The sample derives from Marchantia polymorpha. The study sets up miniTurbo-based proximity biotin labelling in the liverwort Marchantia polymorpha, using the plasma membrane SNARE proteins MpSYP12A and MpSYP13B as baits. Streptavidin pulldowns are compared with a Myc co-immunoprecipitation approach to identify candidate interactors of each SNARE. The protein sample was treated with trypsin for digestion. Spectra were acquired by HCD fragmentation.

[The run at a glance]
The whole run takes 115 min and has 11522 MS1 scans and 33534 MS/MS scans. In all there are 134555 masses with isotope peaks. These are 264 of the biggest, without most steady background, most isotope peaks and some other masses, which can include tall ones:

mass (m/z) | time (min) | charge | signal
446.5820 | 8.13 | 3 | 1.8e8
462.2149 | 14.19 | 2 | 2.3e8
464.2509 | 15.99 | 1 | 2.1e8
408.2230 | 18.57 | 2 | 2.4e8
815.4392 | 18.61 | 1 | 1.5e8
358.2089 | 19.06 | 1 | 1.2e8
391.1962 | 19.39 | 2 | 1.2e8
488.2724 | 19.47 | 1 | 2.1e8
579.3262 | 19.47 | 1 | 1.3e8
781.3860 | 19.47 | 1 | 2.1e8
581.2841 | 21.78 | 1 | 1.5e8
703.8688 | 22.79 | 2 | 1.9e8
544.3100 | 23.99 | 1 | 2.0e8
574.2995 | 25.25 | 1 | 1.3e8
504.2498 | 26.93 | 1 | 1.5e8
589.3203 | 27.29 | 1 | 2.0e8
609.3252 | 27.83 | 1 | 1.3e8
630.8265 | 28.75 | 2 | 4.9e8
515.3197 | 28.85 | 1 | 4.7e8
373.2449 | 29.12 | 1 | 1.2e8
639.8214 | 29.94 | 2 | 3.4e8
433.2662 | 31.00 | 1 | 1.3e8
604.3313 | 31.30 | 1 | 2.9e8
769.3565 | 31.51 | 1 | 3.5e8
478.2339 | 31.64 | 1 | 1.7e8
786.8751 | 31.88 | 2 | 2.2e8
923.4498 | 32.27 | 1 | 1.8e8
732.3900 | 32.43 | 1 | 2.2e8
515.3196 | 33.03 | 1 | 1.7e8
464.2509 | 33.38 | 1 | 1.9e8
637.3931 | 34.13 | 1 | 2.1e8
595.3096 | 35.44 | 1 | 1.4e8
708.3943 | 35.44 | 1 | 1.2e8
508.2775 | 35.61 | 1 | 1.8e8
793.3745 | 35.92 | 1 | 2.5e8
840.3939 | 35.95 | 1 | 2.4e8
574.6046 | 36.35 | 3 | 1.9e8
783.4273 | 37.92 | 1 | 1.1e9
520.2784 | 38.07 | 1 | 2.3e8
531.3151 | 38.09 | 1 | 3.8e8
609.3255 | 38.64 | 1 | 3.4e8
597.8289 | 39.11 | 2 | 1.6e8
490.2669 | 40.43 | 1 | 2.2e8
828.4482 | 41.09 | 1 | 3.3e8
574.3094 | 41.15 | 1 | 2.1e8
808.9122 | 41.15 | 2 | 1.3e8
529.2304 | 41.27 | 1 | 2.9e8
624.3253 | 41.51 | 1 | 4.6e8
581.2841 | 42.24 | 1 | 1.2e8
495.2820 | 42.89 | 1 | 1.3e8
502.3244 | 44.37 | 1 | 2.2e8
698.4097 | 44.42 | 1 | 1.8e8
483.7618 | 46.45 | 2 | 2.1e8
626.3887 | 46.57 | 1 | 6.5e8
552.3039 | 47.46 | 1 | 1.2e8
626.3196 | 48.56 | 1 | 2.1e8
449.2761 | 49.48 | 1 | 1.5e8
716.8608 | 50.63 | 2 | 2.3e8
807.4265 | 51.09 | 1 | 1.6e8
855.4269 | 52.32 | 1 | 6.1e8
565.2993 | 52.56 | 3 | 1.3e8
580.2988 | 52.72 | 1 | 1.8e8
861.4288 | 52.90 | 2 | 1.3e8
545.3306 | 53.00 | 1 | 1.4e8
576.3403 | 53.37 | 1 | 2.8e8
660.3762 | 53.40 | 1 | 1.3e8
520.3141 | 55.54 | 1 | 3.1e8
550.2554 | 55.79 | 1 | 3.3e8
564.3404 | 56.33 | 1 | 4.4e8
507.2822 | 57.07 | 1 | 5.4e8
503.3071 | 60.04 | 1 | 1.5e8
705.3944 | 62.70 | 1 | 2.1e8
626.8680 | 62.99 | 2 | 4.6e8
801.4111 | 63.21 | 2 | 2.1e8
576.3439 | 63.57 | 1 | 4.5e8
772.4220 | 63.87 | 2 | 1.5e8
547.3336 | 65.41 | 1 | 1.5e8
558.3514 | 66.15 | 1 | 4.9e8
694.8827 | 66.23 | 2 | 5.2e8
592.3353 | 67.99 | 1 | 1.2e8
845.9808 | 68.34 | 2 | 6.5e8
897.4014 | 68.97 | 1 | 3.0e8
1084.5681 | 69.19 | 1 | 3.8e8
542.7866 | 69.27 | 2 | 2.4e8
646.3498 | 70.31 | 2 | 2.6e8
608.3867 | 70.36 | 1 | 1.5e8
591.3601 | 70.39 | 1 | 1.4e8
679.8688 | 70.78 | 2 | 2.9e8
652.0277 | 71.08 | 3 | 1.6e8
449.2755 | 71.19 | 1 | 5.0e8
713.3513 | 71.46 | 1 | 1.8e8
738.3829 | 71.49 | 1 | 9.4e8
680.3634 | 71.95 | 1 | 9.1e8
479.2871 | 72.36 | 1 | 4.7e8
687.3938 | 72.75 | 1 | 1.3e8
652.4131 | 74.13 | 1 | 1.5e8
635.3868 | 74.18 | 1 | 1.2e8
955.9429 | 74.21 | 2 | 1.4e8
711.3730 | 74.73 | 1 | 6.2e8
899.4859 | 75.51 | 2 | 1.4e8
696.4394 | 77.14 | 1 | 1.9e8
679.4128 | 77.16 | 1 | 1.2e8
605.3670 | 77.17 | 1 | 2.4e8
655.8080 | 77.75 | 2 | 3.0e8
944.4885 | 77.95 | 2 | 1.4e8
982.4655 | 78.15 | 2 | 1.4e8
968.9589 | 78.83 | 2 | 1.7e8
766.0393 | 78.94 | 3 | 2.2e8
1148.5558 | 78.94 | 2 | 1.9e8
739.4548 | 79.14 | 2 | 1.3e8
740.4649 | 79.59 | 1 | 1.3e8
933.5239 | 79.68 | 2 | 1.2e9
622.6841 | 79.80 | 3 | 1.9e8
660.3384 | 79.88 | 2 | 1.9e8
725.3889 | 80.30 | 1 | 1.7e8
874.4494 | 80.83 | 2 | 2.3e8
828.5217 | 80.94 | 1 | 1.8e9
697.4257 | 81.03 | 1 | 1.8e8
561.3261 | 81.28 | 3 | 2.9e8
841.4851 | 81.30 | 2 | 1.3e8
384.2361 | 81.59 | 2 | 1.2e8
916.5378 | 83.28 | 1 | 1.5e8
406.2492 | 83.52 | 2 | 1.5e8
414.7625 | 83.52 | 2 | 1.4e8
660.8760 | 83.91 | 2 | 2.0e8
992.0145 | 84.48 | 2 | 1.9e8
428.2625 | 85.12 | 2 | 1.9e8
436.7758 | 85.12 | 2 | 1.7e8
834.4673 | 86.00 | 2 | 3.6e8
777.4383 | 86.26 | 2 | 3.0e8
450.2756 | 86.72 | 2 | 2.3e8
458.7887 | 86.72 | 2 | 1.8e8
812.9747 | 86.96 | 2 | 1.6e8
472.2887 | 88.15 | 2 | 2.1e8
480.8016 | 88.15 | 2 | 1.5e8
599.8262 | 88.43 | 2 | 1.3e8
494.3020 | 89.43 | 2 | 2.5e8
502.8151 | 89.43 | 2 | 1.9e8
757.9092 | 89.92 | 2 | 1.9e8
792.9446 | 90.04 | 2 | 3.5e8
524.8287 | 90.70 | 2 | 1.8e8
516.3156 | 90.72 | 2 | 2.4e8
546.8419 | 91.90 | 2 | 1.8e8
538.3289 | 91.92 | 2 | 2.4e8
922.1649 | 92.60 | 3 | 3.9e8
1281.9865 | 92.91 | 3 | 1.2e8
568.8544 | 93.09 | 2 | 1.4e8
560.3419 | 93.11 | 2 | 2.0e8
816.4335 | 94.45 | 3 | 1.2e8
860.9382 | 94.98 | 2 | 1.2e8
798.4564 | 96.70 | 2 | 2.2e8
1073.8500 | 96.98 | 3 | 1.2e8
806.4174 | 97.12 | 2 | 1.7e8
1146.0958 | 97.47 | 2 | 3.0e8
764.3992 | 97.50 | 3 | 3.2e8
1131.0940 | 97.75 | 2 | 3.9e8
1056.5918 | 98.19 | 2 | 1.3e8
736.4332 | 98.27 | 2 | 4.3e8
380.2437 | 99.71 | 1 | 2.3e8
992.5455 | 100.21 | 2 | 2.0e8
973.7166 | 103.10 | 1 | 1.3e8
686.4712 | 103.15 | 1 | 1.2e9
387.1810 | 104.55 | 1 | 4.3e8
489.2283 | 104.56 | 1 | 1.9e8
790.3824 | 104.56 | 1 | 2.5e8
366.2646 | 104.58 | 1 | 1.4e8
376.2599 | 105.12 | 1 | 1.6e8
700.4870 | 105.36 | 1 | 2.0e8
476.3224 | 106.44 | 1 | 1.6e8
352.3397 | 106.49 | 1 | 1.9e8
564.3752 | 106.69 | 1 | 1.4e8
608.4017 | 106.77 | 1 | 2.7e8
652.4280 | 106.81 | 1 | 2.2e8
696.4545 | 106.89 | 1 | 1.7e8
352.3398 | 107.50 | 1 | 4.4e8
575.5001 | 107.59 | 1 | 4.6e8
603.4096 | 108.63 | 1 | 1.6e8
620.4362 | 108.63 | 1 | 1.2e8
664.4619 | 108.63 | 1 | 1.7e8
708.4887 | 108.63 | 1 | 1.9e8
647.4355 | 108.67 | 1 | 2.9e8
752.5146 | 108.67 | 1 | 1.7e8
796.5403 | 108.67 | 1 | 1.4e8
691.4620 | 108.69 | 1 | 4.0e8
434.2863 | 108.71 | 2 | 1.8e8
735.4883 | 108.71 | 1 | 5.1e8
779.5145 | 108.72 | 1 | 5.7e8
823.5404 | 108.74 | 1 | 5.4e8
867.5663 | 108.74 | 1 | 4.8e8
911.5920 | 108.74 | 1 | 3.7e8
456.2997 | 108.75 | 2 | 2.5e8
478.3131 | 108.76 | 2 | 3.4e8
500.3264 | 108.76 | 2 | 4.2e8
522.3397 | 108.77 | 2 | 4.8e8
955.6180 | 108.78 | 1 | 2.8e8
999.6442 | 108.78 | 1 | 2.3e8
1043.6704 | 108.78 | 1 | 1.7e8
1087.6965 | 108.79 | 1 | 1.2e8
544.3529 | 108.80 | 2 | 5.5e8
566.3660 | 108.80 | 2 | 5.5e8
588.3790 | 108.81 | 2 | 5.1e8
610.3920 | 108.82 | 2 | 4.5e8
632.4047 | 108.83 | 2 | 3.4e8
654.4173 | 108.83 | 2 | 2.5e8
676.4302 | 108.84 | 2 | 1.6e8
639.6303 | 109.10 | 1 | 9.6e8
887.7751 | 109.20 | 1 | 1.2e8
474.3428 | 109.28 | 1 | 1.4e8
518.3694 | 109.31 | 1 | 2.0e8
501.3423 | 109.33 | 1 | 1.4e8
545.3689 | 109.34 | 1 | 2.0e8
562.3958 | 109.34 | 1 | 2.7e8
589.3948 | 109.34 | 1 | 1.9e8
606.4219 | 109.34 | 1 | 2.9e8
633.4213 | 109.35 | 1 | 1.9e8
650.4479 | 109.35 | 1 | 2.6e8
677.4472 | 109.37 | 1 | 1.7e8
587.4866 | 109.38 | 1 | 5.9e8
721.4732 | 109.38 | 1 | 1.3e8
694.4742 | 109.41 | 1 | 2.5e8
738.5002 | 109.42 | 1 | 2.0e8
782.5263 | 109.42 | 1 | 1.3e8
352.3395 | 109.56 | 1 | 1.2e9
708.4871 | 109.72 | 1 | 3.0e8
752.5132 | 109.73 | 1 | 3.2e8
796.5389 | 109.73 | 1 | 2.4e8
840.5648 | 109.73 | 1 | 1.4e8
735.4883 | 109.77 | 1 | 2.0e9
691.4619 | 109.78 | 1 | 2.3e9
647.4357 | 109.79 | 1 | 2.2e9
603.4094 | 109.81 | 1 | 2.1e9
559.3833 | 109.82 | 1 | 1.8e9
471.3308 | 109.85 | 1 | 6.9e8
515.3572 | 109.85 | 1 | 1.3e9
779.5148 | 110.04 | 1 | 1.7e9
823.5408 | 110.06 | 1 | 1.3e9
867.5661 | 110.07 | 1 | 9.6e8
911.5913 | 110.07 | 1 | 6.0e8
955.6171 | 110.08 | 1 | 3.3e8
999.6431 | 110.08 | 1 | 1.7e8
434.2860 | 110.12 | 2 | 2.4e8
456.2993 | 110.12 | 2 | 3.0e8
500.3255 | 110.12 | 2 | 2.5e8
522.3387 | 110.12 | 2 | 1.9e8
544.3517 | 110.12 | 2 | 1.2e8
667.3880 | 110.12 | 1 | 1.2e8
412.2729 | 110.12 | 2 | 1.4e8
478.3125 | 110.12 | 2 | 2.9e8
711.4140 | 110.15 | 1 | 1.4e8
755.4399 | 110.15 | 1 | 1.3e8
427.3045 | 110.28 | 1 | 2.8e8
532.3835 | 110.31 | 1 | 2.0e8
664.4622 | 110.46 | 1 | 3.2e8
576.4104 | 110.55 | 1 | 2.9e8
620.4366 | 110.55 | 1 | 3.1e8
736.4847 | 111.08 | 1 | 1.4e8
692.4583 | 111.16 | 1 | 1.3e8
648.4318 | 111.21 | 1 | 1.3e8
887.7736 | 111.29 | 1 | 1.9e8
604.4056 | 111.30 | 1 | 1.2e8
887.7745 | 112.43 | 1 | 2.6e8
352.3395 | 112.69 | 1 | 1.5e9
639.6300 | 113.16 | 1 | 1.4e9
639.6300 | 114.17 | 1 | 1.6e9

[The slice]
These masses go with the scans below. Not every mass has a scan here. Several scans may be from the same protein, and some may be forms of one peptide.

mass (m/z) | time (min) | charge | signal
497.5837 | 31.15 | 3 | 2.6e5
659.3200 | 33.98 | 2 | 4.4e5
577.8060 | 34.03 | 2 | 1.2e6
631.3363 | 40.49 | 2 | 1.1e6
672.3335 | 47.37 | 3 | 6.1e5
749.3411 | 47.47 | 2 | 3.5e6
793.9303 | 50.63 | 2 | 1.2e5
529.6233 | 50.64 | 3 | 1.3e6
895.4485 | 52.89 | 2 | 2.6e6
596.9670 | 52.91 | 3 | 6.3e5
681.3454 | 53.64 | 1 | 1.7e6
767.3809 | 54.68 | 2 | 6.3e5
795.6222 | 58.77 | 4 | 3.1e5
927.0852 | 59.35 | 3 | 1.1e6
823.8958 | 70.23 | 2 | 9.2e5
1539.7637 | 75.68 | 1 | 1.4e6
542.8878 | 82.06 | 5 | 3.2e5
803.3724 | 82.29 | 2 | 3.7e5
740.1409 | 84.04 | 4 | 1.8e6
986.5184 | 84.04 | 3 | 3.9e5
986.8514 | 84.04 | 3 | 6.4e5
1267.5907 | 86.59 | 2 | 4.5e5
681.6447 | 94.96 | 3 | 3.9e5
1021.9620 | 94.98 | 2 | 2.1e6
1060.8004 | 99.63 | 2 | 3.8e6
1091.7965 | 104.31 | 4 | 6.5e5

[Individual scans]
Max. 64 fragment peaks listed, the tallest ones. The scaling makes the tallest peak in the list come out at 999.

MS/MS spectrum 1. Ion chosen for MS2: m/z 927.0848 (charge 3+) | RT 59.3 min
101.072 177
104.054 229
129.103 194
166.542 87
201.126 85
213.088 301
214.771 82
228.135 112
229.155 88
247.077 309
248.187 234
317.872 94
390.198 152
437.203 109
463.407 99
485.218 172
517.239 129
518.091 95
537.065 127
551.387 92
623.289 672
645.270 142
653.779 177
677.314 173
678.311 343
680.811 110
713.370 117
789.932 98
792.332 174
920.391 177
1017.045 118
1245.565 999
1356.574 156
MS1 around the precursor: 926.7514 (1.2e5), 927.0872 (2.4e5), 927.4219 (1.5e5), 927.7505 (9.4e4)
Possible sequences:
1) MDSSADLDKASNAVQPDIQDSEANEK selected as M+1 (90%)
From: Magnesium transporter (AXG93_2528s1060, A0A176WQ46)
Peak annotations:
| m/z | ion |
|---|---|
| 390.198 | y3 |
| 677.314 | y6 |
| 792.332 | y7 |
| 920.391 | y8 |
| 517.239 | y9++ |
| 1245.565 | y11 |
| 623.289 | y11++ |
| 247.077 | b2 |
| 653.779 | b13++ |
| 129.103 | y1-H2O |
| 1356.574 | y12-NH3 |
| 678.311 | y12-H2O++ |
| 645.270 | b13-NH3++ |
| 213.088 | internal PD |
| 228.135 | internal VQ |
| 101.072 | Imm-Q |
| 104.054 | Imm-M |

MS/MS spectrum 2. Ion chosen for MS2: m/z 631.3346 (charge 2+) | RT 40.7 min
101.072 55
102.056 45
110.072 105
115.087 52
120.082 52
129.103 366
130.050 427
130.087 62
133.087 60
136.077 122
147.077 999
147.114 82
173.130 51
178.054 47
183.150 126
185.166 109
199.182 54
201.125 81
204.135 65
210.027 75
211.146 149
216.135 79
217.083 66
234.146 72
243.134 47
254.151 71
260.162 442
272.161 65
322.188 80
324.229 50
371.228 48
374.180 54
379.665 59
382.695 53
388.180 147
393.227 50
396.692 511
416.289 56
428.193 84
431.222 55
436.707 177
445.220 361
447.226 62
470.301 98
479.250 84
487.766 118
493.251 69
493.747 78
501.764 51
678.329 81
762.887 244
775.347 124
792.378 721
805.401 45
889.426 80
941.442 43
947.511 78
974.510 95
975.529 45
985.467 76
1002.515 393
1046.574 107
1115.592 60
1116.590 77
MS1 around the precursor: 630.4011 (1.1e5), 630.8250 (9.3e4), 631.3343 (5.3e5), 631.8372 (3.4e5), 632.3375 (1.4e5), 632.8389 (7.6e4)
Possible sequences:
1) IAHAGNNNPLIQ (99%)
From: Uncharacterized protein (Mp_1g18680, A0AAF6ARM8)
Peak annotations:
| m/z | ion |
|---|---|
| 147.077 | y1 |
| 260.162 | y2 |
| 470.301 | y4 |
| 322.188 | b3 |
| 393.227 | b4 |
| 678.329 | b7 |
| 792.378 | b8 |
| 396.692 | b8++ |
| 889.426 | b9 |
| 445.220 | b9++ |
| 1002.515 | b10 |
| 501.764 | b10++ |
| 1115.592 | b11 |
| 130.050 | y1-NH3 |
| 243.134 | y2-NH3 |
| 775.347 | b8-NH3 |
| 388.180 | b8-NH3++ |
| 436.707 | b9-NH3++ |
| 493.251 | b10-NH3++ |
| 183.150 | internal PL-CO |
| 211.146 | internal PL |
| 324.229 | internal PLI |
| 101.072 | Imm-Q |
| 110.072 | Imm-H |
| 1116.590 | b11 isotope |

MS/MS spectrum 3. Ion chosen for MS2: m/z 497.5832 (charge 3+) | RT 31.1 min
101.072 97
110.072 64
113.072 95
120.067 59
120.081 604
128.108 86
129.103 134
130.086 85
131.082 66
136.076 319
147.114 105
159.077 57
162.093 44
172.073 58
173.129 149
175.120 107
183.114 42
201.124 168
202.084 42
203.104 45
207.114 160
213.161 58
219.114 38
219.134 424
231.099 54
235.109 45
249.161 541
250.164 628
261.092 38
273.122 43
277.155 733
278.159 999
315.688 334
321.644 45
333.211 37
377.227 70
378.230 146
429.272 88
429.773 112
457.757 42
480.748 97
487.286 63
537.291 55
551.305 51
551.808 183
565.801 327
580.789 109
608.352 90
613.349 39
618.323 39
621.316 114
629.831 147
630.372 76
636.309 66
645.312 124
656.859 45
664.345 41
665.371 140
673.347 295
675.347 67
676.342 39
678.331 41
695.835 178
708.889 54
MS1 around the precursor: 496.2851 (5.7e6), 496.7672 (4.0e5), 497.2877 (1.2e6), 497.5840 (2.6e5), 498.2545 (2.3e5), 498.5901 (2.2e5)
Possible sequences:
1) VTEMDNPRGETLK selected as M+1 (85%)
From: Uncharacterized protein (Mp_4g05450, A0AAF6B6N1)
Peak annotations:
| m/z | ion |
|---|---|
| 147.114 | y1 |
| 457.757 | y8++ |
| 580.789 | y10++ |
| 645.312 | y11++ |
| 695.835 | y12++ |
| 201.124 | b2 |
| 129.103 | y1-H2O |
| 130.086 | y1-NH3 |
| 636.309 | y11-H2O++ |
| 183.114 | b2-H2O |
| 173.129 | a2 |

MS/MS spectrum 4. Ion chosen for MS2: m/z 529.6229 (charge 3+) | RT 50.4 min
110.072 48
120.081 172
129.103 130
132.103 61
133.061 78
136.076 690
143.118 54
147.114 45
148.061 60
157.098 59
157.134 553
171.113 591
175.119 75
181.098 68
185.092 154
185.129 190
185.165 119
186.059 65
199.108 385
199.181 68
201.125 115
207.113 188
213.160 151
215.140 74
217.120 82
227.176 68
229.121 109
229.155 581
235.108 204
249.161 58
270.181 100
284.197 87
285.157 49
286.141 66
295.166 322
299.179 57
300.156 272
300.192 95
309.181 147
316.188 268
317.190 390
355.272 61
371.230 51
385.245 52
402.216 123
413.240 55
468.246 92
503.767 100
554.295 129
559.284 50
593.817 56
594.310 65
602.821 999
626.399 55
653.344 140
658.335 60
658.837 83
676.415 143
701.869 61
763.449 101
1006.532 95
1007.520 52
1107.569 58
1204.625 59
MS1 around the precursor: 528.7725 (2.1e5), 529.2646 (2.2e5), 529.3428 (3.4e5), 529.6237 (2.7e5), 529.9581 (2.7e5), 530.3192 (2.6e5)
Possible sequences:
1) ALPTPTNESPKIYR (99%)
From: Large ribosomal subunit protein eL20 domain-containing protein (AXG93_773s1220, A0A176WAZ8)
Peak annotations:
| m/z | ion |
|---|---|
| 175.119 | y1 |
| 676.415 | y5 |
| 763.449 | y6 |
| 1006.532 | y8 |
| 503.767 | y8++ |
| 1107.569 | y9 |
| 554.295 | y9++ |
| 1204.625 | y10 |
| 602.821 | y10++ |
| 653.344 | y11++ |
| 701.869 | y12++ |
| 468.246 | y12+++ |
| 185.129 | b2 |
| 593.817 | y10-H2O++ |
| 594.310 | y10-NH3++ |
| 157.134 | a2 |
| 300.156 | internal TPT |
| 136.076 | Imm-Y |

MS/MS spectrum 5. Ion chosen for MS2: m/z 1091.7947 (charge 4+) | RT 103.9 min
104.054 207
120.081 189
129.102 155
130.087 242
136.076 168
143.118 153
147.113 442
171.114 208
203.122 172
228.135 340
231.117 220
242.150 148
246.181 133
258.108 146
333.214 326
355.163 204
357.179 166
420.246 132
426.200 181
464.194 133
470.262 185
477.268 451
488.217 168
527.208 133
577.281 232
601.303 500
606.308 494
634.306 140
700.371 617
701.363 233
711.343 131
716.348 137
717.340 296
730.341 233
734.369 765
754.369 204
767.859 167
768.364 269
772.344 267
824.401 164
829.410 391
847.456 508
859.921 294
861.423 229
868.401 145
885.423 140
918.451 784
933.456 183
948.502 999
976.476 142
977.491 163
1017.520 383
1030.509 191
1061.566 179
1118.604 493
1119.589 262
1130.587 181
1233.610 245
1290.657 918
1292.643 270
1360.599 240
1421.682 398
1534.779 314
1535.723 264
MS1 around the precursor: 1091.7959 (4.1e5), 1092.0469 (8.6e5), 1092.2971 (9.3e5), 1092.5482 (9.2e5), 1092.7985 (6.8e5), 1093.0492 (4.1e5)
Possible sequences: no confident match

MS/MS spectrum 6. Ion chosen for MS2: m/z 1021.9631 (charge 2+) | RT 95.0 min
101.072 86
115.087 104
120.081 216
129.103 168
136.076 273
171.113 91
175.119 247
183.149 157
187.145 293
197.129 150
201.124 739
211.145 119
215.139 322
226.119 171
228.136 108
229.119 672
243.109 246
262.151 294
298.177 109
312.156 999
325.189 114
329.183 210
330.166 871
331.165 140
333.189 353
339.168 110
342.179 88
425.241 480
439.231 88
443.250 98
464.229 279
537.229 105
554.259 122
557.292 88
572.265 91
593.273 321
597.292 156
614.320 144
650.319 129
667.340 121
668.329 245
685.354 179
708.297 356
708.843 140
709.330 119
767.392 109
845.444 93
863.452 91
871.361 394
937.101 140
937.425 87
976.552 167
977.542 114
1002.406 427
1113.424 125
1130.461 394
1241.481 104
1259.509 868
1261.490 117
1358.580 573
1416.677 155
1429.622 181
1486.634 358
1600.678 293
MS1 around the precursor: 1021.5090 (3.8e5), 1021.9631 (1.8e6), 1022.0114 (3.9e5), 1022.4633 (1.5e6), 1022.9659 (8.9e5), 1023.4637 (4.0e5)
Possible sequences:
1) DITLNGAVEQMYDEMASR (99%)
From: Large ribosomal subunit protein eL20 domain-containing protein (AXG93_773s1220, A0A176WAZ8)
Peak annotations:
| m/z | ion |
|---|---|
| 175.119 | y1 |
| 262.151 | y2 |
| 333.189 | y3 |
| 464.229 | y4 |
| 593.273 | y5 |
| 708.297 | y6 |
| 871.361 | y7 |
| 1002.406 | y8 |
| 1130.461 | y9 |
| 1259.509 | y10 |
| 1358.580 | y11 |
| 1429.622 | y12 |
| 1486.634 | y13 |
| 1600.678 | y14 |
| 229.119 | b2 |
| 330.166 | b3 |
| 443.250 | b4 |
| 557.292 | b5 |
| 614.320 | b6 |
| 685.354 | b7 |
| 1113.424 | y9-NH3 |
| 1241.481 | y10-H2O |
| 312.156 | b3-H2O |
| 425.241 | b4-H2O |
| 597.292 | b6-NH3 |
| 667.340 | b7-H2O |
| 668.329 | b7-NH3 |
| 767.392 | b8-NH3 |
| 201.124 | a2 |
| 171.113 | internal AV |
| 187.145 | internal IT-CO |
| 197.129 | internal IT-H2O |
| 215.139 | internal IT |
| 228.136 | internal LN |
| 243.109 | internal NGA |
| 329.183 | internal TLN |
| 342.179 | internal NGAV |
| 101.072 | Imm-Q |
| 136.076 | Imm-Y |

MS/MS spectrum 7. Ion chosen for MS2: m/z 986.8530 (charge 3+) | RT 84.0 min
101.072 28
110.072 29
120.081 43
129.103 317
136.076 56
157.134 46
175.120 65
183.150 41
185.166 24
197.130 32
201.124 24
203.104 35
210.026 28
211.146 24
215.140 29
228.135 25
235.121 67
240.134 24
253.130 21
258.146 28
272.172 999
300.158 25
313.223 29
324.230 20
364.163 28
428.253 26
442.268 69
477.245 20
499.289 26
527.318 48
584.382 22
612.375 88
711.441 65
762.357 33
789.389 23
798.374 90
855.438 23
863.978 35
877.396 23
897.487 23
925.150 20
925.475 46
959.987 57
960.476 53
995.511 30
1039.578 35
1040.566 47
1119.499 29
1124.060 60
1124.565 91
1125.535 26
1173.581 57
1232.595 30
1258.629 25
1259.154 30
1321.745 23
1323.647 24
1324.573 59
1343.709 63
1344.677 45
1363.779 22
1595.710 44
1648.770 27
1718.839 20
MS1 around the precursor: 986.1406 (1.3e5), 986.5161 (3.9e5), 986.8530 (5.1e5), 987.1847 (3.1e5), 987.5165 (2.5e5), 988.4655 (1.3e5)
Possible sequences:
1) ALKEGIVGEAAPILPHEILEDNNFDPR selected as M+1 (99%)
From: Uncharacterized protein (Mp_1g18680, A0AAF6ARM8)
Peak annotations:
| m/z | ion |
|---|---|
| 175.120 | y1 |
| 272.172 | y2 |
| 762.357 | y6 |
| 877.396 | y7 |
| 1119.499 | y9 |
| 1232.595 | y10 |
| 798.374 | y13++ |
| 959.987 | y16++ |
| 995.511 | y17++ |
| 1124.060 | y20++ |
| 1173.581 | y21++ |
| 1258.629 | y23++ |
| 925.150 | y25+++ |
| 313.223 | b3 |
| 442.268 | b4 |
| 499.289 | b5 |
| 612.375 | b6 |
| 711.441 | b7 |
| 1039.578 | b11 |
| 1343.709 | b25++ |
| 157.134 | a2 |
| 584.382 | a6 |
| 183.150 | internal PI-CO |
| 211.146 | internal PI |
| 235.121 | internal PH |
| 240.134 | internal AAP |
| 258.146 | internal KE |
| 300.158 | internal EGI |
| 324.230 | internal PIL |
| 364.163 | internal PHE |
| 428.253 | internal LKEG |
| 477.245 | internal LPHE |
| 110.072 | Imm-H |
| 120.081 | Imm-F |
| 1124.565 | y20++ isotope |

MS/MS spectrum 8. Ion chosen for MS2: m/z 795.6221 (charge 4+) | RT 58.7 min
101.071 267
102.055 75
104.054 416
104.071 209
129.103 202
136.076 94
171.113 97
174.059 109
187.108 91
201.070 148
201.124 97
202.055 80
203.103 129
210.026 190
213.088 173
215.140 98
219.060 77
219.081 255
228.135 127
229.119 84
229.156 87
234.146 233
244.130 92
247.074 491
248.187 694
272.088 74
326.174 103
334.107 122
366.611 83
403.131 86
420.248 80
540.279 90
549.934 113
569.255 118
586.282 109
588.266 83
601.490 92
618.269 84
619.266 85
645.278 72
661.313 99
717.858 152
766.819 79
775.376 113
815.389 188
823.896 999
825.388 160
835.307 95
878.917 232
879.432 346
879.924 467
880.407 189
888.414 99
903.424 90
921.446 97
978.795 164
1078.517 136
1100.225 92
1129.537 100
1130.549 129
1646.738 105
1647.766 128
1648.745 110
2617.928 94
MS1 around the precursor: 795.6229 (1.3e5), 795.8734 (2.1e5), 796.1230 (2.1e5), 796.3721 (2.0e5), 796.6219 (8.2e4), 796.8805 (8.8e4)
Possible sequences:
1) MDSSADLDKASNAVQPDIQDSEANEKSVSK (90%)
From: Magnesium transporter (AXG93_2528s1060, A0A176WQ46)
Peak annotations:
| m/z | ion |
|---|---|
| 234.146 | y2 |
| 420.248 | y4 |
| 1078.517 | y10 |
| 661.313 | y12++ |
| 717.858 | y13++ |
| 775.376 | y14++ |
| 823.896 | y15++ |
| 247.074 | b2 |
| 334.107 | b3 |
| 835.307 | b8 |
| 618.269 | b12++ |
| 129.103 | y1-H2O |
| 815.389 | y15-NH3++ |
| 878.917 | y16-H2O++ |
| 403.131 | b4-H2O |
| 645.278 | b13-NH3++ |
| 219.081 | a2 |
| 326.174 | internal PDI |
| 569.255 | internal PDIQD |
| 101.071 | Imm-Q |
| 102.055 | Imm-E |
| 104.054 | Imm-M |

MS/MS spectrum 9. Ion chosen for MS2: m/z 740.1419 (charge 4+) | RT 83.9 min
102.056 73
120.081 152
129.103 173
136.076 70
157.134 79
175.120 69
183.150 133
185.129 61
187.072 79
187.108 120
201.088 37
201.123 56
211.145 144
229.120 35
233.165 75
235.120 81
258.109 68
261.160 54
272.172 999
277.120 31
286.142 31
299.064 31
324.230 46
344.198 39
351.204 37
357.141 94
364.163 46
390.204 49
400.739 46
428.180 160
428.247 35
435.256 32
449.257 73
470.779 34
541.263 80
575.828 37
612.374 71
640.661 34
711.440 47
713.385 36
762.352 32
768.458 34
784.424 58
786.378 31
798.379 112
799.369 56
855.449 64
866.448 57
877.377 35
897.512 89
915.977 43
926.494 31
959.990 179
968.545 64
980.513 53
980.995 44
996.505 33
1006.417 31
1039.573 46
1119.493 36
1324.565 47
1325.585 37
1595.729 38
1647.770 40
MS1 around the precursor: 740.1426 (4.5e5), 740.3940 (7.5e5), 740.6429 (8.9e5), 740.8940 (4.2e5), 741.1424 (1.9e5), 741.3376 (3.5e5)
Possible sequences:
1) ALKEGIVGEAAPILPHEILEDNNFDPR (99%)
From: Uncharacterized protein (Mp_1g18680, A0AAF6ARM8)
Peak annotations:
| m/z | ion |
|---|---|
| 175.120 | y1 |
| 272.172 | y2 |
| 762.352 | y6 |
| 877.377 | y7 |
| 1006.417 | y8 |
| 1119.493 | y9 |
| 1595.729 | y13 |
| 798.379 | y13++ |
| 959.990 | y16++ |
| 185.129 | b2 |
| 612.374 | b6 |
| 711.440 | b7 |
| 768.458 | b8 |
| 897.512 | b9 |
| 449.257 | b9++ |
| 968.545 | b10 |
| 1039.573 | b11 |
| 157.134 | a2 |
| 183.150 | internal PI-CO |
| 187.072 | internal EG |
| 201.088 | internal EA |
| 211.145 | internal PI |
| 235.120 | internal PH |
| 258.109 | internal GEA |
| 286.142 | internal VGE |
| 324.230 | internal PIL |
| 364.163 | internal PHE |
| 102.056 | Imm-E |
| 120.081 | Imm-F |

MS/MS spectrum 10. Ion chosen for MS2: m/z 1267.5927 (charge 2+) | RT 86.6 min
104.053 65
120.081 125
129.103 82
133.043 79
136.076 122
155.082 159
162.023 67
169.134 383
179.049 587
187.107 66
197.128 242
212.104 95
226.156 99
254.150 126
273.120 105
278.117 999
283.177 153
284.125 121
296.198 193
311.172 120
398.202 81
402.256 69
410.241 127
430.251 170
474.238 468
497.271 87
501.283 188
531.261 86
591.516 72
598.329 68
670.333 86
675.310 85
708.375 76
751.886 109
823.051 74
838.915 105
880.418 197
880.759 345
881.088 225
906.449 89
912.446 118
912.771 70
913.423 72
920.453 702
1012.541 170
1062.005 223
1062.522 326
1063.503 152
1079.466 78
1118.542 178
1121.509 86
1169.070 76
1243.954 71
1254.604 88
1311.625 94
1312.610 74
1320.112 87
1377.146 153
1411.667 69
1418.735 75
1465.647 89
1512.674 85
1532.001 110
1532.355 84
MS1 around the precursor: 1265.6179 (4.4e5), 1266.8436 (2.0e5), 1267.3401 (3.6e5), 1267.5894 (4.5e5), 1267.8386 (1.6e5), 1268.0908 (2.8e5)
Possible sequences: unassigned

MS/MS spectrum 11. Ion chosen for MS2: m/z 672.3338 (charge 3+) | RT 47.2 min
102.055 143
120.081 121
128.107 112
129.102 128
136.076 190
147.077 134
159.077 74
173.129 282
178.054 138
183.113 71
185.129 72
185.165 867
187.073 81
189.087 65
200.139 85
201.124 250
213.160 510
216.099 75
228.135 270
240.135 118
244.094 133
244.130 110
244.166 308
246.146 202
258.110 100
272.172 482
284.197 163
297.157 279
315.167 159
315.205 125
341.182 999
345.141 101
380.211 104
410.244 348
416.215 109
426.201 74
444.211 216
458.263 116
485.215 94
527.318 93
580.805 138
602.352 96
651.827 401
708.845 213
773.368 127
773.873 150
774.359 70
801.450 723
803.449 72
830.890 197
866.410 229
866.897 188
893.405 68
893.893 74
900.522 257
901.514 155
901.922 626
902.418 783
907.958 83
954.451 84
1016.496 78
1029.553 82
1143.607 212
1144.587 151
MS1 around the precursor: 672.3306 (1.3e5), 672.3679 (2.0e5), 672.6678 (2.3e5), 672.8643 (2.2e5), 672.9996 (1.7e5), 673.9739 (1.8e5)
Possible sequences:
1) LVAADENPYAPDTRTEPR (90%)
From: Uncharacterized protein (Mp_1g18680, A0AAF6ARM8)
Peak annotations:
| m/z | ion |
|---|---|
| 272.172 | y2 |
| 380.211 | y6++ |
| 651.827 | y11++ |
| 708.845 | y12++ |
| 773.368 | y13++ |
| 830.890 | y14++ |
| 866.410 | y15++ |
| 901.922 | y16++ |
| 213.160 | b2 |
| 284.197 | b3 |
| 893.405 | y16-NH3++ |
| 185.165 | a2 |
| 258.110 | internal AAD |
| 102.055 | Imm-E |
| 136.076 | Imm-Y |
| 773.873 | y13++ isotope |
| 902.418 | y16++ isotope |
Probably mixed in: VTGGEVGAASSLAPK, charge 2, m/z 672.36; its peaks: b2 201.124, y2 244.166, b4 315.167, y3 315.205, b5 444.211, y6 602.352, y9 801.450, y10 900.522, y11 1029.553, y13 1143.607

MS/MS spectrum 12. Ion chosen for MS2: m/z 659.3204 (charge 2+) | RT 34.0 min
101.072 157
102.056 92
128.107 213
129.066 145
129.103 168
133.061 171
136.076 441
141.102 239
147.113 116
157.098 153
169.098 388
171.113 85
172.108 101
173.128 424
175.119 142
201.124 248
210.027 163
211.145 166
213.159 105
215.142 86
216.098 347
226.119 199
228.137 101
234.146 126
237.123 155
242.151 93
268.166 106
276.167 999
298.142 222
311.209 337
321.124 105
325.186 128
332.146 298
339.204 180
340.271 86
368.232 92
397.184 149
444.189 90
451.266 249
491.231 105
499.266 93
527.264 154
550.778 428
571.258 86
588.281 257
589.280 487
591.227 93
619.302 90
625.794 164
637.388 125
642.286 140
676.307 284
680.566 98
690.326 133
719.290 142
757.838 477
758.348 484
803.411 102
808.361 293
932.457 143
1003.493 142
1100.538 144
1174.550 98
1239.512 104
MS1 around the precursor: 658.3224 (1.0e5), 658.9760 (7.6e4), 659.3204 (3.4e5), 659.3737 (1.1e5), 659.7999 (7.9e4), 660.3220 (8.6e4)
Possible sequences:
1) TNPAELTPEESK selected as M+2 (80%)
2) TN[Deamidated]PAELTPEESK selected as M+1 (10%)
A deamidated peptide is hard to tell from a heavier isotope of the unmodified one.
From: formate--tetrahydrofolate ligase (Mp_7g15390, A0AAF6BZV5)
Peak annotations for the first candidate:
| m/z | ion |
|---|---|
| 147.113 | y1 |
| 234.146 | y2 |
| 589.280 | y5 |
| 690.326 | y6 |
| 803.411 | y7 |
| 932.457 | y8 |
| 1003.493 | y9 |
| 1100.538 | y10 |
| 550.778 | y10++ |
| 216.098 | b2 |
| 129.103 | y1-H2O |
| 102.056 | Imm-E |

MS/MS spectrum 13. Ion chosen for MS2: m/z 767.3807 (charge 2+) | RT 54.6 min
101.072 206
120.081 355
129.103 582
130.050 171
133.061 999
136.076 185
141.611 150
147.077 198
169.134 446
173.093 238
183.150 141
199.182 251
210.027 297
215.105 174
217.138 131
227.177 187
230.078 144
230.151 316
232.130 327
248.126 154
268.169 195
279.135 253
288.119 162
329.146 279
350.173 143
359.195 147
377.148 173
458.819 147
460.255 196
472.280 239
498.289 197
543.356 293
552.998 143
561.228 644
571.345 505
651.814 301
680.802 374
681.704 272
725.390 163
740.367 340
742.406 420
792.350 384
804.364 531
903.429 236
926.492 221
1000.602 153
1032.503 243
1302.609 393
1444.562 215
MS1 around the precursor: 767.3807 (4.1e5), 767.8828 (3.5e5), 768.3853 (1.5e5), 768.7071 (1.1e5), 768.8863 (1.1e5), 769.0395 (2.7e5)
Possible sequences:
1) TKELVGNPSFNDVN (99%)
From: Uncharacterized protein (Mp_1g18680, A0AAF6ARM8)
Peak annotations:
| m/z | ion |
|---|---|
| 133.061 | y1 |
| 232.130 | y2 |
| 792.350 | y7 |
| 230.151 | b2 |
| 359.195 | b3 |
| 472.280 | b4 |
| 571.345 | b5 |
| 742.406 | b7 |
| 926.492 | b9 |
| 1302.609 | b12 |
| 651.814 | b12++ |
| 215.105 | y2-NH3 |
| 329.146 | y3-H2O |
| 725.390 | b7-NH3 |
| 377.148 | internal FND |
| 561.228 | internal PSFND |
| 120.081 | Imm-F |

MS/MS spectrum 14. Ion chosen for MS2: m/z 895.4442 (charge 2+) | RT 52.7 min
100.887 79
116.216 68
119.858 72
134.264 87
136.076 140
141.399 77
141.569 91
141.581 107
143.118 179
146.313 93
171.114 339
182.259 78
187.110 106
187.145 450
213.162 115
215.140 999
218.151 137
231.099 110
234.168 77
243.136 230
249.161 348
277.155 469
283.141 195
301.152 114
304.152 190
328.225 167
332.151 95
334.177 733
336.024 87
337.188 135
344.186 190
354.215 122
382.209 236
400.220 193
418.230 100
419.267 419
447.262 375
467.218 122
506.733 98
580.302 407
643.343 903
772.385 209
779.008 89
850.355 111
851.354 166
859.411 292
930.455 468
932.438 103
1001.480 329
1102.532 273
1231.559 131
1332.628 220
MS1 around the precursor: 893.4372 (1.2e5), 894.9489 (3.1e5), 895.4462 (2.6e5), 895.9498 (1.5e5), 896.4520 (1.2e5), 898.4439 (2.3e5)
Possible sequences:
1) TLLETETAASEPGAAEAK selected as M+1 (90%)
From: Uncharacterized protein (Mp_1g18680, A0AAF6ARM8)
Peak annotations:
| m/z | ion |
|---|---|
| 218.151 | y2 |
| 418.230 | y4 |
| 643.343 | y7 |
| 772.385 | y8 |
| 859.411 | y9 |
| 930.455 | y10 |
| 1001.480 | y11 |
| 1102.532 | y12 |
| 1231.559 | y13 |
| 1332.628 | y14 |
| 215.140 | b2 |
| 328.225 | b3 |
| 400.220 | y4-H2O |
| 187.145 | a2 |
| 231.099 | internal ET |
| 243.136 | internal LE |

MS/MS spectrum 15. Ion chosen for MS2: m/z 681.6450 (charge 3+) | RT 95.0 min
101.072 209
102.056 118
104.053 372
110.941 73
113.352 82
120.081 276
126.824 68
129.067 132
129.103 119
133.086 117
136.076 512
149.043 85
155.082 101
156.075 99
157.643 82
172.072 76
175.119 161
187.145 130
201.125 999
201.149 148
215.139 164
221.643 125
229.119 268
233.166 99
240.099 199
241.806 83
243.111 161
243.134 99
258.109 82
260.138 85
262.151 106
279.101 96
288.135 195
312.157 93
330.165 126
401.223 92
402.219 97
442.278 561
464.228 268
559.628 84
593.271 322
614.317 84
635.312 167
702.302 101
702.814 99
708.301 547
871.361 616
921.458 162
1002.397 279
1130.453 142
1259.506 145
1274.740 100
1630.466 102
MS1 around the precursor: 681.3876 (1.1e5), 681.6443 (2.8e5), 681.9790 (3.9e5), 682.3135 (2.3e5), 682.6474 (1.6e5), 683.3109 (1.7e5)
The same neutral mass as scan 6, at another charge and at about the same time. Shared peaks include that scan's y2, y4, y5, y6, y7, y8, y9 and y10.
Possible sequences:
1) DITLNGAVEQMYDEMASR (99%)
From: Large ribosomal subunit protein eL20 domain-containing protein (AXG93_773s1220, A0A176WAZ8)
Peak annotations:
| m/z | ion |
|---|---|
| 175.119 | y1 |
| 262.151 | y2 |
| 464.228 | y4 |
| 593.271 | y5 |
| 708.301 | y6 |
| 871.361 | y7 |
| 1002.397 | y8 |
| 1130.453 | y9 |
| 1259.506 | y10 |
| 229.119 | b2 |
| 330.165 | b3 |
| 614.317 | b6 |
| 288.135 | y5-H2O++ |
| 312.157 | b3-H2O |
| 201.125 | a2 |
| 129.067 | internal GA |
| 172.072 | internal NG |
| 187.145 | internal IT-CO |
| 215.139 | internal IT |
| 240.099 | internal EQ-H2O |
| 243.111 | internal NGA |
| 258.109 | internal EQ |
| 101.072 | Imm-Q |
| 102.056 | Imm-E |
| 104.053 | Imm-M |
| 136.076 | Imm-Y |

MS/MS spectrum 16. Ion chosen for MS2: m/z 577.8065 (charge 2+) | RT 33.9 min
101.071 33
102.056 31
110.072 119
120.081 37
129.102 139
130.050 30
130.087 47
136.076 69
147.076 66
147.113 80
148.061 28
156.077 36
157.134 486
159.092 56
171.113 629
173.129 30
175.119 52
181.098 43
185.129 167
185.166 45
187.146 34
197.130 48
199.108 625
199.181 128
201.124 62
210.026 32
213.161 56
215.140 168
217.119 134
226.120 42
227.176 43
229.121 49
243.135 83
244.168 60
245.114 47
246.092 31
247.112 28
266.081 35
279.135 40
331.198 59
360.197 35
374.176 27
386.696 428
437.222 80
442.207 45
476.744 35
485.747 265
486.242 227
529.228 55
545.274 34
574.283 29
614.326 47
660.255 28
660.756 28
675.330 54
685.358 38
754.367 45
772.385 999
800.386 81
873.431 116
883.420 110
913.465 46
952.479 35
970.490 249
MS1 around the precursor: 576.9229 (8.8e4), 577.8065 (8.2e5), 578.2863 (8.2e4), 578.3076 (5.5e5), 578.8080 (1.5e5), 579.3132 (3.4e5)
Compared with scan 4, this peptide measures about 432.25 Da lighter. Recurring here: that scan's b2. Shifted by that mass: that scan's y5 to 244.168 (y2 here), y6 to 331.198 (y3 here), y8 to 574.283 (y5 here), y9 to 675.330 (y6 here), y10 to 772.385 (y7 here).
Possible sequences:
1) ALPTPTNESPK (99%)
From: Large ribosomal subunit protein eL20 domain-containing protein (AXG93_773s1220, A0A176WAZ8)
Peak annotations:
| m/z | ion |
|---|---|
| 147.113 | y1 |
| 244.168 | y2 |
| 331.198 | y3 |
| 574.283 | y5 |
| 675.330 | y6 |
| 772.385 | y7 |
| 386.696 | y7++ |
| 873.431 | y8 |
| 437.222 | y8++ |
| 970.490 | y9 |
| 485.747 | y9++ |
| 185.129 | b2 |
| 129.102 | y1-H2O |
| 130.087 | y1-NH3 |
| 279.135 | y5-NH3++ |
| 754.367 | y7-H2O |
| 952.479 | y9-H2O |
| 476.744 | y9-H2O++ |
| 157.134 | a2 |
| 171.113 | internal PT-CO |
| 181.098 | internal PT-H2O |
| 199.108 | internal PT |
| 529.228 | internal PTNES |
| 102.056 | Imm-E |

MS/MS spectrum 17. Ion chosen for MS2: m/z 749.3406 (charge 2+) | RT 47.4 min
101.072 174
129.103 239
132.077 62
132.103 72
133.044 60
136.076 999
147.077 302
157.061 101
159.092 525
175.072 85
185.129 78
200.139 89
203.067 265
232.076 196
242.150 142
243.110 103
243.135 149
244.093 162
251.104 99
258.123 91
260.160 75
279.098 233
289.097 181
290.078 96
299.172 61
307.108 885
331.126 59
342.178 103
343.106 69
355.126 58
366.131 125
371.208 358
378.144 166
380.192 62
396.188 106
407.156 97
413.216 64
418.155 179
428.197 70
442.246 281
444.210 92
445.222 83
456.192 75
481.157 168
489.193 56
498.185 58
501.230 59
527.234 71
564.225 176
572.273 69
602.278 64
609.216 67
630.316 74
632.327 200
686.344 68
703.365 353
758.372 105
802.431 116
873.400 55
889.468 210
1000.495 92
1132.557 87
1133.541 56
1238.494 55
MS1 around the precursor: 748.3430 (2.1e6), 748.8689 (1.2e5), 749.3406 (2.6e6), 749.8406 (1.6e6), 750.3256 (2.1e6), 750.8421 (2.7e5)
Possible sequences:
1) SDYDQSVAKEDQL (99%)
From: Uncharacterized protein (Mp_1g18680, A0AAF6ARM8)
Peak annotations:
| m/z | ion |
|---|---|
| 132.103 | y1 |
| 260.160 | y2 |
| 632.327 | y5 |
| 703.365 | y6 |
| 802.431 | y7 |
| 889.468 | y8 |
| 1132.557 | y10 |
| 203.067 | b2 |
| 366.131 | b3 |
| 481.157 | b4 |
| 609.216 | b5 |
| 242.150 | y2-H2O |
| 243.135 | y2-NH3 |
| 686.344 | y6-NH3 |
| 1000.495 | y9-NH3 |
| 175.072 | a2 |
| 331.126 | internal DQS |
| 407.156 | internal YDQ |
| 444.210 | internal AKED |
| 501.230 | internal KEDQ |
| 101.072 | Imm-Q |
| 136.076 | Imm-Y |

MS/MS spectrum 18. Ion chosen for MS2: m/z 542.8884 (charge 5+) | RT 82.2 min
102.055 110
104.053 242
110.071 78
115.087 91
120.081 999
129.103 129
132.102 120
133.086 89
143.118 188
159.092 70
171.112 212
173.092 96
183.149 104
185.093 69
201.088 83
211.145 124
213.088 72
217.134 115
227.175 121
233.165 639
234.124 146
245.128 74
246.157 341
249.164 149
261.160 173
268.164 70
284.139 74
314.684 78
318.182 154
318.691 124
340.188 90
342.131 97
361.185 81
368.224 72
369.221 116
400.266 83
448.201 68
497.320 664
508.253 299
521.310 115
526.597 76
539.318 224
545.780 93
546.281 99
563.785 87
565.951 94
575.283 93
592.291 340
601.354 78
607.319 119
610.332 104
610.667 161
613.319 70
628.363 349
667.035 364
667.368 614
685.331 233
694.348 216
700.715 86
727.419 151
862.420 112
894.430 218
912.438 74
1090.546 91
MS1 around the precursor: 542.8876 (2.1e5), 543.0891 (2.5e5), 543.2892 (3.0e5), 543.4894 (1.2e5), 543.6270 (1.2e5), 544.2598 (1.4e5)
Possible sequences:
1) IFPDEIHTFGDKPLEPFVMPPRK (60%)
From: Ribosomal protein L13 (AXG93_1333s1170, A0A176WQY2), if the peptide is right
Peak annotations:
| m/z | ion |
|---|---|
| 400.266 | y3 |
| 497.320 | y4 |
| 249.164 | y4++ |
| 628.363 | y5 |
| 314.684 | y5++ |
| 727.419 | y6 |
| 261.160 | b2 |
| 129.103 | y1-H2O |
| 233.165 | a2 |
| 340.188 | internal PLE |
| 342.131 | internal PDE |
| 102.055 | Imm-E |
| 104.053 | Imm-M |
| 110.071 | Imm-H |
| 120.081 | Imm-F |

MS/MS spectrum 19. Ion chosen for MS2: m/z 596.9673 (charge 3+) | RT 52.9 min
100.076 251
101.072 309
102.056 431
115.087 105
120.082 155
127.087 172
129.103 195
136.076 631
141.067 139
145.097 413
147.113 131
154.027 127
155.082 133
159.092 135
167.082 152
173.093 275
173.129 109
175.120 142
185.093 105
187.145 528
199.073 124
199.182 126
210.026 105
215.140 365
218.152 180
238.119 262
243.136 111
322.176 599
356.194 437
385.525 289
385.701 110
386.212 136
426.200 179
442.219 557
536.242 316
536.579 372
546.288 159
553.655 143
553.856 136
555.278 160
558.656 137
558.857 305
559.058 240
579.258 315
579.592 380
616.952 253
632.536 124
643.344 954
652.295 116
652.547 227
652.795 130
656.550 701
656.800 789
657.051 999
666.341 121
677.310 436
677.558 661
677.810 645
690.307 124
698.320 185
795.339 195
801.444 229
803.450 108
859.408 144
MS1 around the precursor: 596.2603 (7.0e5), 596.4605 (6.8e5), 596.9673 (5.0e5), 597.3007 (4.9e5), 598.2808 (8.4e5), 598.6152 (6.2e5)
Possible sequences:
1) TLLETETAASEPGAAEAK (90%)
From: Uncharacterized protein (Mp_1g18680, A0AAF6ARM8)
Peak annotations:
| m/z | ion |
|---|---|
| 147.113 | y1 |
| 218.152 | y2 |
| 546.288 | y6 |
| 643.344 | y7 |
| 322.176 | y7++ |
| 215.140 | b2 |
| 129.103 | y1-H2O |
| 187.145 | a2 |
| 102.056 | Imm-E |

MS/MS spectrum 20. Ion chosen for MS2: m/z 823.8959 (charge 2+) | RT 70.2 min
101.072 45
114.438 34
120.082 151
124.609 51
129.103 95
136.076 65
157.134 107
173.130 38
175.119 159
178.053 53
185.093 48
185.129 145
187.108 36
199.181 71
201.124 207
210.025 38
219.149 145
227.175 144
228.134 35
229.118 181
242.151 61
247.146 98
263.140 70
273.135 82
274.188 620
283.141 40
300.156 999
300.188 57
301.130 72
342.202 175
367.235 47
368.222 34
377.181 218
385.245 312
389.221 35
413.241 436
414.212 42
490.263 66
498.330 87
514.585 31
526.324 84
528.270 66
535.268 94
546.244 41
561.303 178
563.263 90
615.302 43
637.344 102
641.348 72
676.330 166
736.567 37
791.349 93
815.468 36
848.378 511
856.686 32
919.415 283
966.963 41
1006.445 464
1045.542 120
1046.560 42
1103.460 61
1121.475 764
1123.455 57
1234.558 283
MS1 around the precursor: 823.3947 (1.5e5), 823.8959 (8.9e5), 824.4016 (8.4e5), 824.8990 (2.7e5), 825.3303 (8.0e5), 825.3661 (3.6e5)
Possible sequences:
1) IADLLDSAGDDATDVR (99%)
From: Uncharacterized protein (AXG93_2018s1420, A0A176WFC4)
Peak annotations:
| m/z | ion |
|---|---|
| 175.119 | y1 |
| 274.188 | y2 |
| 490.263 | y4 |
| 561.303 | y5 |
| 676.330 | y6 |
| 791.349 | y7 |
| 848.378 | y8 |
| 919.415 | y9 |
| 1006.445 | y10 |
| 1121.475 | y11 |
| 1234.558 | y12 |
| 185.129 | b2 |
| 300.156 | b3 |
| 413.241 | b4 |
| 526.324 | b5 |
| 641.348 | b6 |
| 1103.460 | y11-H2O |
| 157.134 | a2 |
| 385.245 | a4 |
| 498.330 | a5 |
| 199.181 | internal LL-CO |
| 201.124 | internal DL-CO |
| 227.175 | internal LL |
| 229.118 | internal DL |
| 342.202 | internal DLL |

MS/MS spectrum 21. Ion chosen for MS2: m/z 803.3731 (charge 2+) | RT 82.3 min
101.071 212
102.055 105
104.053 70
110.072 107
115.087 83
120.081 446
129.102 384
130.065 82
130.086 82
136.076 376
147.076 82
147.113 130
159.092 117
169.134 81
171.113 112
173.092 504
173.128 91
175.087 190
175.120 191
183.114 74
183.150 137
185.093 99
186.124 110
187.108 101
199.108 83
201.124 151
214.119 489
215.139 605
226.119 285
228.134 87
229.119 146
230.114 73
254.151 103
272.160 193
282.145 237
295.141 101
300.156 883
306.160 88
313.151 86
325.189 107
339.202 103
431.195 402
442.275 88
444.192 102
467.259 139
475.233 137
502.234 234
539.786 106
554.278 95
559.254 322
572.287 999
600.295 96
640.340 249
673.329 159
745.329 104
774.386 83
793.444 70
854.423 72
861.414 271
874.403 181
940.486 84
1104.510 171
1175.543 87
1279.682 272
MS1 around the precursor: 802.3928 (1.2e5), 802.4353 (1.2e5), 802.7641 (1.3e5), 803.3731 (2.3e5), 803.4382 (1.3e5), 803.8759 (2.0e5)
Possible sequences:
1) [Acetyl]-GSLMAGWSTTPPC[Carbamidomethyl]AK (99%)
From: Uncharacterized protein (Mp_4g05450, A0AAF6B6N1)
Peak annotations:
| m/z | ion |
|---|---|
| 147.113 | y1 |
| 475.233 | y4 |
| 572.287 | y5 |
| 673.329 | y6 |
| 774.386 | y7 |
| 861.414 | y8 |
| 1104.510 | y10 |
| 1175.543 | y11 |
| 300.156 | b3 |
| 431.195 | b4 |
| 502.234 | b5 |
| 559.254 | b6 |
| 745.329 | b7 |
| 129.102 | y1-H2O |
| 130.086 | y1-NH3 |
| 201.124 | y2-NH3 |
| 282.145 | b3-H2O |
| 272.160 | a3 |
| 104.053 | Imm-M |
| 159.092 | Imm-W |

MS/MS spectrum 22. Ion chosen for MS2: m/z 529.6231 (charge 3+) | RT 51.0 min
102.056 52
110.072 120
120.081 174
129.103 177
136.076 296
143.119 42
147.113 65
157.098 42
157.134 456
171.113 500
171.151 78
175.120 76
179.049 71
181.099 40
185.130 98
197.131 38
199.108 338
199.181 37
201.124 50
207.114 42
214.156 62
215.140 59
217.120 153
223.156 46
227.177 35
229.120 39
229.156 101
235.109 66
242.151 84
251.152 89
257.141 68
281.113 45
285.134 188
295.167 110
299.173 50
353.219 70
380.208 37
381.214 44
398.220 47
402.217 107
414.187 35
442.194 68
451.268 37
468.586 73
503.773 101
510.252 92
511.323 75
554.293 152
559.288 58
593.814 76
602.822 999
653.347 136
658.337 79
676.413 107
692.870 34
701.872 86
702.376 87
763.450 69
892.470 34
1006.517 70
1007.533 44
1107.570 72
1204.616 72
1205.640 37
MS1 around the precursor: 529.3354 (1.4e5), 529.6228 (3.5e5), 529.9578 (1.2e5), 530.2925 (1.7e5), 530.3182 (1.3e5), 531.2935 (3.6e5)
Same precursor as scan 4. The peaks in common include scan 4's y8, y8++, y9, y9++, y10, y10++, y11++ and y12++.
Possible sequences:
1) ALPTPTNESPKIYR (99%)
From: Large ribosomal subunit protein eL20 domain-containing protein (AXG93_773s1220, A0A176WAZ8)
Peak annotations:
| m/z | ion |
|---|---|
| 175.120 | y1 |
| 451.268 | y3 |
| 676.413 | y5 |
| 763.450 | y6 |
| 1006.517 | y8 |
| 503.773 | y8++ |
| 1107.570 | y9 |
| 554.293 | y9++ |
| 1204.616 | y10 |
| 602.822 | y10++ |
| 653.347 | y11++ |
| 701.872 | y12++ |
| 185.130 | b2 |
| 593.814 | y10-H2O++ |
| 692.870 | y12-H2O++ |
| 157.134 | a2 |
| 171.113 | internal PT-CO |
| 181.099 | internal PT-H2O |
| 199.108 | internal PT |
| 442.194 | internal PTNE |
| 102.056 | Imm-E |
| 136.076 | Imm-Y |
| 702.376 | y12++ isotope |

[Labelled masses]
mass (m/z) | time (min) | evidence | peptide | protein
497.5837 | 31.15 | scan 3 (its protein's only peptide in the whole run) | VTEMDNPRGETLK selected as M+1 | Uncharacterized protein (A0AAF6B6N1) (rests on one peptide)
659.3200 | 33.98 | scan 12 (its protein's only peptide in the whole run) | TNPAELTPEESK selected as M+2 (uncertain) | formate--tetrahydrofolate ligase (A0AAF6BZV5) (rests on one peptide)
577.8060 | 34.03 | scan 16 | ALPTPTNESPK | Large ribosomal subunit protein eL20 domain-containing protein (A0A176WAZ8)
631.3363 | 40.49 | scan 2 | IAHAGNNNPLIQ | Uncharacterized protein (A0AAF6ARM8)
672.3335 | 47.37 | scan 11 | LVAADENPYAPDTRTEPR | Uncharacterized protein (A0AAF6ARM8)
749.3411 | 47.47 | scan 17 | SDYDQSVAKEDQL | Uncharacterized protein (A0AAF6ARM8)
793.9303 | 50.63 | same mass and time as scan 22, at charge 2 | ALPTPTNESPKIYR | Large ribosomal subunit protein eL20 domain-containing protein (A0A176WAZ8)
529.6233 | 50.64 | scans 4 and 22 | ALPTPTNESPKIYR | Large ribosomal subunit protein eL20 domain-containing protein (A0A176WAZ8)
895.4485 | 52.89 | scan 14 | TLLETETAASEPGAAEAK selected as M+1 | Uncharacterized protein (A0AAF6ARM8)
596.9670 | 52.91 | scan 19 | TLLETETAASEPGAAEAK | Uncharacterized protein (A0AAF6ARM8)
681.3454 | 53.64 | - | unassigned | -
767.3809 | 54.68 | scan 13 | TKELVGNPSFNDVN | Uncharacterized protein (A0AAF6ARM8)
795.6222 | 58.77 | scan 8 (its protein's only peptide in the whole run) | MDSSADLDKASNAVQPDIQDSEANEKSVSK | Magnesium transporter (A0A176WQ46) (rests on one peptide)
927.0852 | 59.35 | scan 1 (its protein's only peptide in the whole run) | MDSSADLDKASNAVQPDIQDSEANEK selected as M+1 | Magnesium transporter (A0A176WQ46) (rests on one peptide)
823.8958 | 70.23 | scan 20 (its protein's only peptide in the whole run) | IADLLDSAGDDATDVR | Uncharacterized protein (A0A176WFC4) (rests on one peptide)
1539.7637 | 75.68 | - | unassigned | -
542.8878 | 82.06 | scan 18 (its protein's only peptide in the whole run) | IFPDEIHTFGDKPLEPFVMPPRK (uncertain) | Ribosomal protein L13 (A0A176WQY2), if the peptide is right (rests on one peptide)
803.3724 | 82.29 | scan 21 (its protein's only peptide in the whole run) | [Acetyl]-GSLMAGWSTTPPC[Carbamidomethyl]AK | Uncharacterized protein (A0AAF6B6N1) (rests on one peptide)
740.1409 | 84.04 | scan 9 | ALKEGIVGEAAPILPHEILEDNNFDPR | Uncharacterized protein (A0AAF6ARM8)
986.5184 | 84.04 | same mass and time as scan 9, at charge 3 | ALKEGIVGEAAPILPHEILEDNNFDPR | Uncharacterized protein (A0AAF6ARM8)
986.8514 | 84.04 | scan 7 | ALKEGIVGEAAPILPHEILEDNNFDPR selected as M+1 | Uncharacterized protein (A0AAF6ARM8)
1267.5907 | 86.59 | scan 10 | unassigned | -
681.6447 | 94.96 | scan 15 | DITLNGAVEQMYDEMASR | Large ribosomal subunit protein eL20 domain-containing protein (A0A176WAZ8)
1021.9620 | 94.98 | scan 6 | DITLNGAVEQMYDEMASR | Large ribosomal subunit protein eL20 domain-containing protein (A0A176WAZ8)
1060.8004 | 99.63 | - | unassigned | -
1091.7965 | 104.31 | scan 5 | unassigned | -

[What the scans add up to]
- Scans 1 and 8: 2 peptides of Magnesium transporter (AXG93_2528s1060, A0A176WQ46). These scans cover residues 342-371 of its 531 residues.
- Scans 2, 7, 9, 11, 13, 14, 17 and 19: 6 peptides of Uncharacterized protein (Mp_1g18680, A0AAF6ARM8). These scans cover residues 409-426, 448-459, 734-751, 812-852 and 856-868 of its 868 residues.
- Scans 3 and 21: 2 peptides of Uncharacterized protein (Mp_4g05450, A0AAF6B6N1). These scans cover residues 2-16 and 141-153 of its 162 residues.
- Scans 4, 6, 15, 16 and 22: 3 peptides of Large ribosomal subunit protein eL20 domain-containing protein (AXG93_773s1220, A0A176WAZ8). These scans cover residues 59-72 and 142-159 of its 222 residues.